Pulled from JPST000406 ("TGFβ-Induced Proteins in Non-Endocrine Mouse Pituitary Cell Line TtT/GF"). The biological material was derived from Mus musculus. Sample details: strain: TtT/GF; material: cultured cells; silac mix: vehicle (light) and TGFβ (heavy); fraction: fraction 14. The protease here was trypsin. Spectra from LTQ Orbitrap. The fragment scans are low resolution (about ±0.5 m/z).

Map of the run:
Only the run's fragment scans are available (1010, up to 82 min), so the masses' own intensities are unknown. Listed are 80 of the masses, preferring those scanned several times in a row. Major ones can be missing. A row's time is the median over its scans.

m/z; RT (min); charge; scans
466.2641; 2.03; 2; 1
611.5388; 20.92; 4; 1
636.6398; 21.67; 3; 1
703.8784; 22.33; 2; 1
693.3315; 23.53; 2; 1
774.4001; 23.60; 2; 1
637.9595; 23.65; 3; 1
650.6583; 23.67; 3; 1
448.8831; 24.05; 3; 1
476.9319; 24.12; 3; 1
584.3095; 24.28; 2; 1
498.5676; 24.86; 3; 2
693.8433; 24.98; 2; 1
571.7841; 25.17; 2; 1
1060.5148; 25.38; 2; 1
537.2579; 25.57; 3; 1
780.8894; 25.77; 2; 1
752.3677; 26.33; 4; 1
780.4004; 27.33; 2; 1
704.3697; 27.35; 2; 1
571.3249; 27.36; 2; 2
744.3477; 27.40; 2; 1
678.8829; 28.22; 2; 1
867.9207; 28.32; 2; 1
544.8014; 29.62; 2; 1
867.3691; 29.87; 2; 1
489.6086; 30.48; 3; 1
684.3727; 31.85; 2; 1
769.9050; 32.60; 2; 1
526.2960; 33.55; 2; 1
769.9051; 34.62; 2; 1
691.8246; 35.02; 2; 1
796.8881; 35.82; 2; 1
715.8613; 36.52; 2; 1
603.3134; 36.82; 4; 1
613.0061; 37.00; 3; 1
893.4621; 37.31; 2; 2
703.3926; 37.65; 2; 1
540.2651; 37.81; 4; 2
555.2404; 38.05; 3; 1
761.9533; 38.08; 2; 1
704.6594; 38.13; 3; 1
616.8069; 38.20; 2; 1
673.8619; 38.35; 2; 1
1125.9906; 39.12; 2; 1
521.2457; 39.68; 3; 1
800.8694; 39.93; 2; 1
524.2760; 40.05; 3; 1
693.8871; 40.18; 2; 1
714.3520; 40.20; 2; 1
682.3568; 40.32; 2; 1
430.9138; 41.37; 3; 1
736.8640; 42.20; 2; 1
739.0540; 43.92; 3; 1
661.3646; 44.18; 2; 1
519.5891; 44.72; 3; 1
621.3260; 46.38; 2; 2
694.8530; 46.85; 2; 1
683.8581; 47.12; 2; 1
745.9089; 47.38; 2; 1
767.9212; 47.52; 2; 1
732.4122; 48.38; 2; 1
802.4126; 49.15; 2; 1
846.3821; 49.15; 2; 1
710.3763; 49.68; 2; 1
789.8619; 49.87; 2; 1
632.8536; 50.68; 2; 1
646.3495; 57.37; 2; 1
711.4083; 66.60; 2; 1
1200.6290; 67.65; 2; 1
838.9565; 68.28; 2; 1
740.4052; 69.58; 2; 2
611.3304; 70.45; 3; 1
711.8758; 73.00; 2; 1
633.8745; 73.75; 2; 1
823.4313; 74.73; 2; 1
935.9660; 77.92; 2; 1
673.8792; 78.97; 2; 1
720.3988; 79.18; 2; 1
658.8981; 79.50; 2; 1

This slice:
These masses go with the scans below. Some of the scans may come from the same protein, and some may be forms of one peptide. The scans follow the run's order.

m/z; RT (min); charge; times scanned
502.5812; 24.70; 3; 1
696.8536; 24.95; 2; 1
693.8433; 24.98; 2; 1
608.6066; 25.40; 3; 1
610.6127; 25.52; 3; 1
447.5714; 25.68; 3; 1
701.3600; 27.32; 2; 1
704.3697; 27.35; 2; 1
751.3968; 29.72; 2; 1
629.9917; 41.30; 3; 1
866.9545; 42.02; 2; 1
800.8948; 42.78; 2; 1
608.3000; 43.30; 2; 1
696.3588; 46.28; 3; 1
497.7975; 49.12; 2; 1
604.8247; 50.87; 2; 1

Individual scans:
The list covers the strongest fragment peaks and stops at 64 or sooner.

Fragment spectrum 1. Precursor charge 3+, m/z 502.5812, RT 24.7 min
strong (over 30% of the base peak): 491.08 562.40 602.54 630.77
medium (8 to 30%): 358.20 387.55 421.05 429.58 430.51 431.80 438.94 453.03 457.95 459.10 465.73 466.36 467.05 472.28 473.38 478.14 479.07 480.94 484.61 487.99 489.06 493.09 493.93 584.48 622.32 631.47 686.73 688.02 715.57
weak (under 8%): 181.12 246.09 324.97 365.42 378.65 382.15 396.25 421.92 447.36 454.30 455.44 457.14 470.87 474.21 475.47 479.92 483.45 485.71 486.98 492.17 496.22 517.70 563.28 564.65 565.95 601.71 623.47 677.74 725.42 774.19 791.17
Best hit: MNHFTC(+57.02)LEDAK(+6.02)K(+6.02)
Certainty: near certain, 99%
Alternative assignments: none in contention
From: Protein mono-ADP-ribosyltransferase PARP3 (Parp3, Q3ULW8)
Assigned peaks: y4 = 473.38; y5 = 602.54; y6 = 715.57; y9^2+ = 562.40; y10^2+ = 630.77; y11^2+ = 688.02; b2 = 246.09; b6^2+ = 396.25; b7^2+ = 453.03; y4-H2O = 455.44; y5-H2O = 584.48; y3 or y6^2+ = 358.20; y4 13C = 474.21

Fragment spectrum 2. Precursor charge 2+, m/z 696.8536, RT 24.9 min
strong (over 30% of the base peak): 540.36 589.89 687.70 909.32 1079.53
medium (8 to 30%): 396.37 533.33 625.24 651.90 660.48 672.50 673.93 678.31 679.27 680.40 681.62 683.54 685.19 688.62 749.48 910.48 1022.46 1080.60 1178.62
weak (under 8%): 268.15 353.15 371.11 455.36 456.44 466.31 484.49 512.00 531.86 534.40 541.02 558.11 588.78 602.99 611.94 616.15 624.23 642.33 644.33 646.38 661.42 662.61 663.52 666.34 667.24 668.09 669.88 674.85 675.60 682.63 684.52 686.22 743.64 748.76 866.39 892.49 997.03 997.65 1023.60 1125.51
Best hit: TLVGIC(+57.02)SEHQSR(+6.02)
Certainty: near certain, 99%
Alternative assignments: none in contention
From: Protein unc-45 homolog A (Unc45a, Q99KD5)
Assigned peaks: y2 = 268.15; y3 = 396.37; y4 = 533.33; y6 = 749.48; y7 = 909.32; y7^2+ = 455.36; y8 = 1022.46; y9 = 1079.53; y9^2+ = 540.36; y10 = 1178.62; y10^2+ = 589.89; y11^2+ = 646.38; b5 = 484.49; b9 = 997.65; b10 = 1125.51; y7-NH3 = 892.49; b4-H2O = 353.15; b5-H2O = 466.31; parent-H2O^2+ = 687.70; y4 13C = 534.40; y7 13C = 910.48; y8 13C = 1023.60; y9 13C = 1080.60

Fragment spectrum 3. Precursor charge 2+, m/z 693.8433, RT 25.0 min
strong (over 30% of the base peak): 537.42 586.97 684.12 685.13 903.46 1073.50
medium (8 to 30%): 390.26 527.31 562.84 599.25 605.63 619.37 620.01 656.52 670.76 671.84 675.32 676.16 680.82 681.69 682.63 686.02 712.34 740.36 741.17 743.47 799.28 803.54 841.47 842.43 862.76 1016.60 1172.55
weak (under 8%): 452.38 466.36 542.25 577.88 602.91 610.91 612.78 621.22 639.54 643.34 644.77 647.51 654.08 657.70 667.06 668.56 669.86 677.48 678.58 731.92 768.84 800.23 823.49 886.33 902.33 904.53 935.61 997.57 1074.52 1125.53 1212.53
Compared with scan 2, this peptide measures about 6.02 Da lighter. Shared peaks include that scan's b9 and b10. Moved by the same mass, divided by the ion's charge: scan 2's y3 to 390.26, y4 to 527.31, y6 to 743.47, y7 to 903.46, y7^2+ to 452.38.
Best hit: TLVGIC(+57.02)SEHQSR
Certainty: near certain, 99%
Alternative assignments: none in contention
From: Protein unc-45 homolog A (Unc45a, Q99KD5)
Assigned peaks: y3 = 390.26; y4 = 527.31; y6 = 743.47; y7 = 903.46; y7^2+ = 452.38; y8 = 1016.60; y9 = 1073.50; y9^2+ = 537.42; y10 = 1172.55; y10^2+ = 586.97; y11^2+ = 643.34; b9 = 997.57; b10 = 1125.53; b11 = 1212.53; y7-NH3 = 886.33; b5-H2O = 466.36; y7 13C = 904.53; y9 13C = 1074.52

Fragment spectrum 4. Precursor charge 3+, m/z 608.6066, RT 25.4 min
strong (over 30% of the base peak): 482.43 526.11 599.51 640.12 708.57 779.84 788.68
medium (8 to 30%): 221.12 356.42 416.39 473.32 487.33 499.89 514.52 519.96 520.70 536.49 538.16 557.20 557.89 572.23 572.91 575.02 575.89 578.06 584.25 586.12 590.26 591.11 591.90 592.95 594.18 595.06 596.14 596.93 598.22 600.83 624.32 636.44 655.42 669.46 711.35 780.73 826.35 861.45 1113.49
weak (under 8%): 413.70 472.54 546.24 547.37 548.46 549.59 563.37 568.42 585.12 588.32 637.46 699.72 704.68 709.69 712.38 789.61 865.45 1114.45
Best hit: TFC(+57.02)HWEHDSHAQLR
Certainty: near certain, 99%
Alternative assignments: none in contention
From: Neuropilin-1 (Nrp1, P97333)
Assigned peaks: y3 = 416.39; y4 = 487.33; y5 = 624.32; y6 = 711.35; y6^2+ = 356.42; y7 = 826.35; y7^2+ = 413.70; y8^2+ = 482.43; y10^2+ = 640.12; y11^2+ = 708.57; y12^2+ = 788.68; y12^3+ = 526.11; y13^3+ = 575.02; b4 = 546.24; b6 = 861.45; b7^2+ = 499.89; b8 = 1113.49; b8^2+ = 557.20; b9^2+ = 600.83; b10^2+ = 669.46; b11^2+ = 704.68; a2 = 221.12; y6 13C = 712.38; b8 13C = 1114.45

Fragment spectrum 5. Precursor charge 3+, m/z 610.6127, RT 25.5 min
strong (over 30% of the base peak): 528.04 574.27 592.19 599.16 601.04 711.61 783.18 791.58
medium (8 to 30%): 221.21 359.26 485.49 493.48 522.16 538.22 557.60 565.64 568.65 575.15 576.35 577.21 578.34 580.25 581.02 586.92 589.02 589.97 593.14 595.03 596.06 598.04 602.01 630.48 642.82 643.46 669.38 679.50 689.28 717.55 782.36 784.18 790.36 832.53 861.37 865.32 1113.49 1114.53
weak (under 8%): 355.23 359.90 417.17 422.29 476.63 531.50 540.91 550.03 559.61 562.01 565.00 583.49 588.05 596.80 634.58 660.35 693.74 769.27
Relative to scan 4, this peptide measures about 6.02 Da heavier. Recurring here: scan 4's b6, b8, b8^2+, b9^2+ and b10^2+. Moved by the same mass, divided by the ion's charge: that scan's y3 to 422.29, y4 to 493.48, y5 to 630.48, y6 to 717.55, y6^2+ to 359.26.
Best hit: TFC(+57.02)HWEHDSHAQLR(+6.02)
Certainty: near certain, 99%
Alternative assignments: none in contention
From: Neuropilin-1 (Nrp1, P97333)
Assigned peaks: y3 = 422.29; y4 = 493.48; y5 = 630.48; y6 = 717.55; y6^2+ = 359.26; y7 = 832.53; y7^2+ = 417.17; y8^2+ = 485.49; y9^2+ = 550.03; y10^2+ = 642.82; y11^2+ = 711.61; y12^2+ = 791.58; y12^3+ = 528.04; y13^2+ = 865.32; y13^3+ = 577.21; b6 = 861.37; b8 = 1113.49; b8^2+ = 557.60; b9^2+ = 601.04; b10^2+ = 669.38; b12^2+ = 769.27; y9-H2O^2+ = 540.91; b10-H2O^2+ = 660.35; a2 = 221.21; b8 13C = 1114.53

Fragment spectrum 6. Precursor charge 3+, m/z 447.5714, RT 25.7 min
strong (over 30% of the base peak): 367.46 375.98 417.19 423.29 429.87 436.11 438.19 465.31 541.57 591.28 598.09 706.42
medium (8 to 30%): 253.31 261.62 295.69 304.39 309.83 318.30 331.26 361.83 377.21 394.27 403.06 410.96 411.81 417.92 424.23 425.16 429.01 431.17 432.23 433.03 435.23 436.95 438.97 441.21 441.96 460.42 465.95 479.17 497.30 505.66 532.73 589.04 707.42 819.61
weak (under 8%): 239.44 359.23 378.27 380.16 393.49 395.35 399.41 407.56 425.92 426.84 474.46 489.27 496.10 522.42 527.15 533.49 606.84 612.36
Best hit: KQHQLDMEALK
Certainty: near certain, 99%
Alternative assignments: none in contention
From: TRIO and F-actin-binding protein (Triobp, Q99KW3)
Assigned peaks: y3 = 331.26; y4 = 460.42; y5 = 591.28; y6 = 706.42; y7 = 819.61; y8^2+ = 474.46; y10^2+ = 606.84; b3 = 394.27; b4 = 522.42; b5^2+ = 318.30; b6^2+ = 375.98; b7^2+ = 441.21; b8^2+ = 505.66; b9^2+ = 541.57; b10^2+ = 598.09; b3 13C = 395.35; y6 13C = 707.42

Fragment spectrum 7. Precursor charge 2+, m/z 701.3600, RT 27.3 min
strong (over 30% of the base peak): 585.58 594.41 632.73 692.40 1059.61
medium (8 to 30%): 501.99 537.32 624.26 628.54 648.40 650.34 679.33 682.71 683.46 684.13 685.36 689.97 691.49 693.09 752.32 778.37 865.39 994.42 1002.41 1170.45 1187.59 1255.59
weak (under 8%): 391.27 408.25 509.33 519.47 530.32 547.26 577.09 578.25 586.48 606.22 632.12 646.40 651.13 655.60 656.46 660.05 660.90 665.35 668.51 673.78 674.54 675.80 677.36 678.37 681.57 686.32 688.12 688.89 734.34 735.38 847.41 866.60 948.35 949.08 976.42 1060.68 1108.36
Best hit: TIQGHLQSENFK
Certainty: near certain, 99%
Alternative assignments: none in contention
From: U2 snRNP-associated SURP motif-containing protein (U2surp, Q6NV83)
Assigned peaks: y3 = 408.25; y5 = 624.26; y6 = 752.32; y8 = 1002.41; y8^2+ = 501.99; y9 = 1059.61; y9^2+ = 530.32; y10 = 1187.59; y10^2+ = 594.41; b6 = 650.34; b7 = 778.37; b9 = 994.42; b10 = 1108.36; b11 = 1255.59; b11^2+ = 628.54; y5-H2O = 606.22; y6-H2O = 734.34; y6-NH3 = 735.38; y10-NH3 = 1170.45; b9-H2O = 976.42; a5 = 509.33; y4 or b5 = 537.32; y7 or b8 = 865.39; parent-H2O^2+ = 692.40; y9 13C = 1060.68

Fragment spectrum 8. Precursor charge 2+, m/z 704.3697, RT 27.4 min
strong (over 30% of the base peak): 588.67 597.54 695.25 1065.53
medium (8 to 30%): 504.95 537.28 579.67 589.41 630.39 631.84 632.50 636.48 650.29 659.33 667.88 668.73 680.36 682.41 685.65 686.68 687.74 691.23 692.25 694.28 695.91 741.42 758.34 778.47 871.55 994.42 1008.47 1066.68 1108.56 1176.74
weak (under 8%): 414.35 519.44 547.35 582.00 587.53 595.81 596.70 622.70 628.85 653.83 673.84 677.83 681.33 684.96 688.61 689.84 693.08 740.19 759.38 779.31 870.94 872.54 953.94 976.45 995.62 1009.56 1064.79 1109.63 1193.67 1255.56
Compared with scan 7, the neutral mass is about 6.02 Da heavier. Recurring here: that scan's b6, b7, b9, b10 and b11. Shifted by that mass, divided by the ion's charge: scan 7's y3 to 414.35, y5 to 630.39, y6 to 758.34, y8 to 1008.47, y8^2+ to 504.95.
Best hit: TIQGHLQSENFK(+6.02)
Certainty: near certain, 99%
Alternative assignments: none in contention
From: U2 snRNP-associated SURP motif-containing protein (U2surp, Q6NV83)
Assigned peaks: y3 = 414.35; y5 = 630.39; y6 = 758.34; y7 = 871.55; y8 = 1008.47; y8^2+ = 504.95; y9 = 1065.53; y10 = 1193.67; y10^2+ = 597.54; y11^2+ = 653.83; b5 = 537.28; b6 = 650.29; b7 = 778.47; b9 = 994.42; b10 = 1108.56; b11 = 1255.56; y6-NH3 = 741.42; b5-H2O = 519.44; b6-H2O = 632.50; b9-H2O = 976.45; parent-H2O^2+ = 695.25; y6 13C = 759.38; b7 13C = 779.31; y7 13C = 872.54; b9 13C = 995.62; y8 13C = 1009.56; y9 13C = 1066.68; b10 13C = 1109.63

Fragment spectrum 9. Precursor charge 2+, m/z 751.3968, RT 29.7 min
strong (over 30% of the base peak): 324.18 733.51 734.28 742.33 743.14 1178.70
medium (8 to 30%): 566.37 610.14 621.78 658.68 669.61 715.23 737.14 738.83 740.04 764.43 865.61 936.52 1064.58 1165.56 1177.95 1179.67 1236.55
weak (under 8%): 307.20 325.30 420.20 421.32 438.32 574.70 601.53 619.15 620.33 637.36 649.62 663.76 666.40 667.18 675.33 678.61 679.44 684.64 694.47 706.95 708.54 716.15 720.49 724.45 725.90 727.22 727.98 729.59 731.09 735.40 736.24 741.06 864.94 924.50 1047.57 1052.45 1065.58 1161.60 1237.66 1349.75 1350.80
Best hit: WHNQATGEQIAIK(+6.02)
Certainty: near certain, 99%
Alternative assignments: none in contention
From: Inhibitor of nuclear factor kappa-B kinase subunit beta (Ikbkb, O88351)
Assigned peaks: y7 = 764.43; y8 = 865.61; y9 = 936.52; y10 = 1064.58; y11 = 1178.70; y12^2+ = 658.68; b2 = 324.18; b3 = 438.32; b4 = 566.37; b5 = 637.36; b8 = 924.50; b9 = 1052.45; b10 = 1165.56; b11 = 1236.55; b12 = 1349.75; y10-NH3 = 1047.57; y11-NH3 = 1161.60; b3-H2O = 420.20; b5-NH3 = 620.33; b6-H2O = 720.49; parent-H2O^2+ = 742.33; y10 13C = 1065.58; y11 13C = 1179.67; b11 13C = 1237.66; b12 13C = 1350.80

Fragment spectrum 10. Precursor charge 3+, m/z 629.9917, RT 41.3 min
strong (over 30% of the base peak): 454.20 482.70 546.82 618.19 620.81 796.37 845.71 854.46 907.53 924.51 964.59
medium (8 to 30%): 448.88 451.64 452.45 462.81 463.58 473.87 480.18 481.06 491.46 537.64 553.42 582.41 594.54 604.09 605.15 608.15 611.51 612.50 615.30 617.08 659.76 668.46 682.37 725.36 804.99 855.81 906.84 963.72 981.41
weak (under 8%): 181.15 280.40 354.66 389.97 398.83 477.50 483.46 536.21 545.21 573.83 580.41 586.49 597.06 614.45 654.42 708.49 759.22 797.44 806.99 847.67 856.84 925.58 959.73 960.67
Best hit: QFHQLAAQGPQEC(+57.02)LVR(+6.02)
Certainty: near certain, 99%
Alternative assignments: none in contention
From: Dysferlin (Dysf, Q9ESD7)
Assigned peaks: y1 = 181.15; y4 = 553.42; y5 = 682.37; y7 = 907.53; y8 = 964.59; y8^2+ = 482.70; y9^2+ = 546.82; y10^2+ = 582.41; y11^2+ = 618.19; y14^2+ = 806.99; b5 = 654.42; b6 = 725.36; b7 = 796.37; b7^2+ = 398.83; b8 = 924.51; b8^2+ = 462.81; b9 = 981.41; b9^2+ = 491.46; b11^2+ = 604.09; b12^2+ = 668.46; b14^2+ = 804.99; b15^2+ = 854.46; y8-H2O^2+ = 473.87; b7 13C = 797.44; b8 13C = 925.58

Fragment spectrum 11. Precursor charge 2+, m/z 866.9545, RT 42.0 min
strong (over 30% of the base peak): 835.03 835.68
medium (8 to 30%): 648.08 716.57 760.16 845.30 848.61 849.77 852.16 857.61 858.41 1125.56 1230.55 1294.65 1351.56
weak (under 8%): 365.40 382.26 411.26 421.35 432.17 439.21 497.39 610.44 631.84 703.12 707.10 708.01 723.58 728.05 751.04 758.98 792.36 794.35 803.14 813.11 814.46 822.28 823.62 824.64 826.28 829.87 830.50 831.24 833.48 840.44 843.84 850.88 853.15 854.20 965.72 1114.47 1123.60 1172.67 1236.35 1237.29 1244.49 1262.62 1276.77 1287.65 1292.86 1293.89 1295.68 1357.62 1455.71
Best hit: TLSHPQQM(+15.99)ALLDQTK(+6.02)
Certainty: near certain, 99%
Alternative assignments: none in contention
From: Talin-1 (Tln1, P26039)
Assigned peaks: y3 = 382.26; y4 = 497.39; y5 = 610.44; y6 = 723.58; y7 = 794.35; y11 = 1294.65; y11^2+ = 648.08; y12^2+ = 716.57; y13^2+ = 760.16; b4 = 439.21; b7 = 792.36; b10 = 1123.60; b12 = 1351.56; y11-H2O = 1276.77; a4 = 411.26; parent-H2O^2+ = 857.61; y11 13C = 1295.68

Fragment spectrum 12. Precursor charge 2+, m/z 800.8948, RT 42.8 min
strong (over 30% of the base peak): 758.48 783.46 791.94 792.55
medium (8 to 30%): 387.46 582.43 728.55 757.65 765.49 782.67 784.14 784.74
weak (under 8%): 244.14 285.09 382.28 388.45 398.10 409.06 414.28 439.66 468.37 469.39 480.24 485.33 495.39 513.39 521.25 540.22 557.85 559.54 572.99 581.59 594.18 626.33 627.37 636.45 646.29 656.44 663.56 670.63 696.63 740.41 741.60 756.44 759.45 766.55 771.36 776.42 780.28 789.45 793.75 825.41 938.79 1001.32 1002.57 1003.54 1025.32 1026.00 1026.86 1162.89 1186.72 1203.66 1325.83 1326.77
Best hit: QFYHSIQDLSGGSR(+6.02)
Certainty: near certain, 99%
Alternative assignments: none in contention
From: Serine/threonine-protein kinase A-Raf (Araf, P04627)
Assigned peaks: y5 = 469.39; y6 = 582.43; y9 = 938.79; y11 = 1162.89; b5 = 663.56; b4-NH3 = 559.54; b6-H2O = 758.48; b8-NH3 = 1002.57; parent-H2O^2+ = 791.94; b8-NH3 13C = 1003.54

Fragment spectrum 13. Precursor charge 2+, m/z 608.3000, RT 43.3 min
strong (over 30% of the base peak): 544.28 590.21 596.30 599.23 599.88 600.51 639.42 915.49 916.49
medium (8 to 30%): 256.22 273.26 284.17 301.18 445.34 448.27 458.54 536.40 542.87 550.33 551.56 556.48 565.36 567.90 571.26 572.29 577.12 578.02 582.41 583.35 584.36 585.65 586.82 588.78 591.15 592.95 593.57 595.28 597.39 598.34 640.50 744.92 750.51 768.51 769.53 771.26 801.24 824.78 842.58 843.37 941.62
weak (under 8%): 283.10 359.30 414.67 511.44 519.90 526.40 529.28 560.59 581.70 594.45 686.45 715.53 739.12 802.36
Best hit: NWFEGHGLAGK
Certainty: near certain, 99%
Alternative assignments: none in contention
From: Protein unc-45 homolog A (Unc45a, Q99KD5)
Assigned peaks: y5 = 445.34; y6 = 582.41; y7 = 639.42; y8 = 768.51; y9 = 915.49; y9^2+ = 458.54; y10^2+ = 551.56; b2 = 301.18; b3 = 448.27; b8 = 941.62; y6-NH3 = 565.36; b2-H2O = 283.10; b2-NH3 = 284.17; a2 = 273.26; parent-H2O^2+ = 599.23; y7 13C = 640.50; y8 13C = 769.53; y9 13C = 916.49

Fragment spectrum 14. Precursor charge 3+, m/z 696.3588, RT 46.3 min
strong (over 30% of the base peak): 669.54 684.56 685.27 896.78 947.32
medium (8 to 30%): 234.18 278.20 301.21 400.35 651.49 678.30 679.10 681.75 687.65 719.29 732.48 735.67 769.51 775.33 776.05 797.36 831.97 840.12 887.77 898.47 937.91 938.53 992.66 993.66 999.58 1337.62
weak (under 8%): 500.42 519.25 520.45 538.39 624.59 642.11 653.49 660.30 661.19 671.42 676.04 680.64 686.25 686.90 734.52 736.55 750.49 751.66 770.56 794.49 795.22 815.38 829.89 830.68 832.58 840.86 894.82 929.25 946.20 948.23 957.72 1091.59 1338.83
Best hit: GHTEIIVPQLTESYNSHR(+6.02)
Certainty: near certain, 99%
Alternative assignments: none in contention
From: Ubiquitin-like modifier-activating enzyme 6 (Uba6, Q8C7R4)
Assigned peaks: y4 = 519.25; y6 = 769.51; y7 = 898.47; y8 = 999.58; y8^2+ = 500.42; y11 = 1337.62; y11^2+ = 669.54; y12^2+ = 719.29; y13^2+ = 775.33; y14^2+ = 831.97; y15^2+ = 896.78; y16^2+ = 947.32; b5 = 538.39; b6 = 651.49; b7 = 750.49; y2-NH3 = 301.21; y15-H2O^2+ = 887.77; b3-H2O = 278.20; b7-H2O = 732.48; y6 13C = 770.56

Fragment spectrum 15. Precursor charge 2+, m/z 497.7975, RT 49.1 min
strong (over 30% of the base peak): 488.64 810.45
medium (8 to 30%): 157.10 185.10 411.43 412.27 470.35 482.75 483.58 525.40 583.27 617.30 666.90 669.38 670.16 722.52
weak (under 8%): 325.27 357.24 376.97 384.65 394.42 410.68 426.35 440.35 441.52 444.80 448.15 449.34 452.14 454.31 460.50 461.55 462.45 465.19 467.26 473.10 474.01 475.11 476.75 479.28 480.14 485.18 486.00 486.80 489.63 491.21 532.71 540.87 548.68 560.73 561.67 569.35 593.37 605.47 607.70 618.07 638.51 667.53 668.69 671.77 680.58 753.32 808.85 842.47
Best hit: ALGDLISATK(+6.02)
Certainty: near certain, 99%
Alternative assignments: none in contention
From: Talin-1 (Tln1, P26039)
Assigned peaks: y3 = 325.27; y4 = 412.27; y5 = 525.40; y6 = 638.51; y8 = 810.45; b2 = 185.10; b4 = 357.24; b5 = 470.35; b6 = 583.27; b9 = 842.47; a2 = 157.10; parent-H2O^2+ = 488.64

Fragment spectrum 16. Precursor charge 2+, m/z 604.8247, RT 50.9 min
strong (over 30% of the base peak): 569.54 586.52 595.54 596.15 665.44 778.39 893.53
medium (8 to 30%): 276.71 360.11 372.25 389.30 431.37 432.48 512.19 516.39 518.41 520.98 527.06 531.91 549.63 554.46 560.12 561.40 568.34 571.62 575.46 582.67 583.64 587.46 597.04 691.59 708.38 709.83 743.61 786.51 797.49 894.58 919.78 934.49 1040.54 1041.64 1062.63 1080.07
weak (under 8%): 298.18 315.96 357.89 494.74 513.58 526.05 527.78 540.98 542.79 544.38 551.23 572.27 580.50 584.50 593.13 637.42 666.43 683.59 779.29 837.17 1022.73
Best hit: R(+6.02)ANC(+57.02)EAAR(+6.02)SR(+6.02)
Certainty: long shot, 30%
Alternative assignments: none in contention
From: Vigilin (Hdlbp, Q8VDJ3), if the peptide is right
Assigned peaks: y5 = 572.27; y7^2+ = 431.37; b5 = 637.42; b6 = 708.38; y6-H2O = 683.59; parent-H2O^2+ = 596.15

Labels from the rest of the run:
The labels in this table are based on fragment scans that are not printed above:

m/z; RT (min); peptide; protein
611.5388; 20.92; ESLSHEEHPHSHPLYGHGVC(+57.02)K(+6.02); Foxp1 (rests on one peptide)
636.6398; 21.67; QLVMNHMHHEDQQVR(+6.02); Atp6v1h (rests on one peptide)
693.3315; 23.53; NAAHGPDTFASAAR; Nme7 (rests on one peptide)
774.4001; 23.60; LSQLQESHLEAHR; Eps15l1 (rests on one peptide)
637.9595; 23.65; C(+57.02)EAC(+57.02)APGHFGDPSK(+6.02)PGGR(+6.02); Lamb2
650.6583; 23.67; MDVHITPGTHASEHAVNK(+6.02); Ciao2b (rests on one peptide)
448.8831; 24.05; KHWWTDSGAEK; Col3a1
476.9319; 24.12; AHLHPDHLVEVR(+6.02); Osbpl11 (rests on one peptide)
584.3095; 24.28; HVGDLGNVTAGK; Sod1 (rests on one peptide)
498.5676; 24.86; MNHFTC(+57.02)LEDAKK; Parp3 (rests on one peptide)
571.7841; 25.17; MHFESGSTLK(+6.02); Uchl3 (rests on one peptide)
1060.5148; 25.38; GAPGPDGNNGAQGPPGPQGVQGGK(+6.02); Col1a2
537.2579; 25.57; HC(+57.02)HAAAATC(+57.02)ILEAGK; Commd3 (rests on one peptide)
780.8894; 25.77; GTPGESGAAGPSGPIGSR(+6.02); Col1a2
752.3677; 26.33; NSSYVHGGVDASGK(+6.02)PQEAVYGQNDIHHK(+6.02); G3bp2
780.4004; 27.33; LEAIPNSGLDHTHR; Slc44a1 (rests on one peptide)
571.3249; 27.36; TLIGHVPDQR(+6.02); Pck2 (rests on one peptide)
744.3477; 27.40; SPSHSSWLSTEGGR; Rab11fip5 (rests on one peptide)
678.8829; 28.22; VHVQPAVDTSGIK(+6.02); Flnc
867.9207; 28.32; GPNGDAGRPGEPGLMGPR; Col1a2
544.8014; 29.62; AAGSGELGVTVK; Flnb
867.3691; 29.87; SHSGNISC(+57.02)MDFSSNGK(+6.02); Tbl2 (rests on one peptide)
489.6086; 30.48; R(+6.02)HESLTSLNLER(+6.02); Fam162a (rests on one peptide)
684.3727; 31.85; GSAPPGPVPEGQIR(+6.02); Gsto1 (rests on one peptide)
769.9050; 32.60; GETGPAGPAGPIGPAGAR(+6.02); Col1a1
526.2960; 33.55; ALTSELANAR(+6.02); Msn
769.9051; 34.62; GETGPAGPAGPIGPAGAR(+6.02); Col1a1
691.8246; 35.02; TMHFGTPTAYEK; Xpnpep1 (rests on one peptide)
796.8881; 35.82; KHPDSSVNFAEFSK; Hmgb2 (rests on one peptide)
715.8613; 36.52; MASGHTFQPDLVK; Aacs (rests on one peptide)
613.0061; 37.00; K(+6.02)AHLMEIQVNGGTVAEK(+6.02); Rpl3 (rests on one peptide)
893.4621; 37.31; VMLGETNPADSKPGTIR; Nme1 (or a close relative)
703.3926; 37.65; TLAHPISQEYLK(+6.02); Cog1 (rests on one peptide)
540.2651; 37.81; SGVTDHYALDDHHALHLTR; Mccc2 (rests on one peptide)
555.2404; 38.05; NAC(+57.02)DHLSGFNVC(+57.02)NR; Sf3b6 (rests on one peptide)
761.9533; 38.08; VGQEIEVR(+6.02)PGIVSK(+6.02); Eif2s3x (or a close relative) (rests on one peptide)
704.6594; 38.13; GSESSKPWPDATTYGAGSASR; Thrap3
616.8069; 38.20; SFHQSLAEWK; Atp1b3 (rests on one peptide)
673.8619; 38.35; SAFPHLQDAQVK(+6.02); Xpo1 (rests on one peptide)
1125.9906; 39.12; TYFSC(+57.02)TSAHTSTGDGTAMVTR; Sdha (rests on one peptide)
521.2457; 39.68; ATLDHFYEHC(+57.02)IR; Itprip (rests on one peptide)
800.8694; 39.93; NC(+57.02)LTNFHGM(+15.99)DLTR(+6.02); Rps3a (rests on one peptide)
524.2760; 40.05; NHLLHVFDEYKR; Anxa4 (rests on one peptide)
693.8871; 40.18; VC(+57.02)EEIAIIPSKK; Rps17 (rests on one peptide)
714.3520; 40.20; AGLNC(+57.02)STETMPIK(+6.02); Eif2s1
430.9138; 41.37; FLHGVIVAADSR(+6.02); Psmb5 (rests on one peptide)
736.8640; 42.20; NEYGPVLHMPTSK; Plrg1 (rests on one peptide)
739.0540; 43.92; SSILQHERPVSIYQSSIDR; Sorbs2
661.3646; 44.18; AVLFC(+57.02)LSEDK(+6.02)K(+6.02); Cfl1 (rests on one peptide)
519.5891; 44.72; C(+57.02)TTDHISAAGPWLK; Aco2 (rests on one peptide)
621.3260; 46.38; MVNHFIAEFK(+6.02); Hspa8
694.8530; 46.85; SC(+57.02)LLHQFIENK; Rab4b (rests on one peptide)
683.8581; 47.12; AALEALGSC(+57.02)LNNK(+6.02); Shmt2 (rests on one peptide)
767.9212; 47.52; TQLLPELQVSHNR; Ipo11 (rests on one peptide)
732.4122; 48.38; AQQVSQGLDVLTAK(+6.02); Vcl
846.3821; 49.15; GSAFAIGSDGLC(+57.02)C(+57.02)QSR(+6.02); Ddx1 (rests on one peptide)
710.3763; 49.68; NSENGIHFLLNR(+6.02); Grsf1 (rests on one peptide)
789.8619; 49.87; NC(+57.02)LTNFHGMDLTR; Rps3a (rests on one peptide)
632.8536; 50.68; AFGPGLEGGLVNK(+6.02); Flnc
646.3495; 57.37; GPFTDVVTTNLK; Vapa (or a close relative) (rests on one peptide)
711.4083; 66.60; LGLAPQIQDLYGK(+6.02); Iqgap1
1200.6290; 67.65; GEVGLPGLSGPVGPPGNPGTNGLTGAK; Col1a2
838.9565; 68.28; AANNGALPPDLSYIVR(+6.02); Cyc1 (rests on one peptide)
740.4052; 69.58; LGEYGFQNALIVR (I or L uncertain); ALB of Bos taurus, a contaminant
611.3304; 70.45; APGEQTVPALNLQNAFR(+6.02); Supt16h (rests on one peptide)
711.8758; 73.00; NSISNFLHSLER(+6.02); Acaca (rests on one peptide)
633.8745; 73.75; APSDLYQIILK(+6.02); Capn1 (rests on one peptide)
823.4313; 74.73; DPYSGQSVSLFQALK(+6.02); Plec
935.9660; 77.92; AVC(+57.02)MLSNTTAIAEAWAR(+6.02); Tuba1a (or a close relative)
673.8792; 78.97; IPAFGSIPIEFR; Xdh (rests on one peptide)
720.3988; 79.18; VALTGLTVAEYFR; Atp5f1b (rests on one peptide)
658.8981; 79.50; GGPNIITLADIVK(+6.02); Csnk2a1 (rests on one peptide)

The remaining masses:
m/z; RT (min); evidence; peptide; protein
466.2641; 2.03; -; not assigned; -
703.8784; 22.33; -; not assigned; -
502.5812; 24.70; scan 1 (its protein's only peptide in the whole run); MNHFTC(+57.02)LEDAK(+6.02)K(+6.02); Parp3 (rests on one peptide)
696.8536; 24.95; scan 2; TLVGIC(+57.02)SEHQSR(+6.02); Unc45a
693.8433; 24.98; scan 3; TLVGIC(+57.02)SEHQSR; Unc45a
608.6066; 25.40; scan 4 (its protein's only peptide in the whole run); TFC(+57.02)HWEHDSHAQLR; Nrp1 (rests on one peptide)
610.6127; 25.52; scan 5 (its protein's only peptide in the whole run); TFC(+57.02)HWEHDSHAQLR(+6.02); Nrp1 (rests on one peptide)
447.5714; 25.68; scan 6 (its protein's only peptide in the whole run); KQHQLDMEALK; Triobp (rests on one peptide)
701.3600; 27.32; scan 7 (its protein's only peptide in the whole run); TIQGHLQSENFK; U2surp (rests on one peptide)
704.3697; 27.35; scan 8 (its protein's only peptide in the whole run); TIQGHLQSENFK(+6.02); U2surp (rests on one peptide)
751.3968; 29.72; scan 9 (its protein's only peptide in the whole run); WHNQATGEQIAIK(+6.02); Ikbkb (rests on one peptide)
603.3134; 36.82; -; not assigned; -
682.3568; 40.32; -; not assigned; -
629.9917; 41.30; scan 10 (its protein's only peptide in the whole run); QFHQLAAQGPQEC(+57.02)LVR(+6.02); Dysf (rests on one peptide)
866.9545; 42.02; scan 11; TLSHPQQM(+15.99)ALLDQTK(+6.02); Tln1
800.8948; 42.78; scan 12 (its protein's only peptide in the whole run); QFYHSIQDLSGGSR(+6.02); Araf (rests on one peptide)
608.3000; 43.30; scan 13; NWFEGHGLAGK; Unc45a
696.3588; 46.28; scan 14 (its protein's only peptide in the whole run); GHTEIIVPQLTESYNSHR(+6.02); Uba6 (rests on one peptide)
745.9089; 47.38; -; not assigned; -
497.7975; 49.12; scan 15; ALGDLISATK(+6.02); Tln1
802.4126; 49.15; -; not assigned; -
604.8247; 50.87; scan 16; R(+6.02)ANC(+57.02)EAAR(+6.02)SR(+6.02) (only a guess); Hdlbp, if the peptide is right

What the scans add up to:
- Scans 2, 3 and 13: 2 peptides of Protein unc-45 homolog A (Unc45a, Q99KD5). These scans cover residues 218-229 and 401-411 of its 944 residues.
- Scans 11 and 15: 2 peptides of Talin-1 (Tln1, P26039). These scans cover residues 1752-1766 and 2090-2099 of its 2541 residues.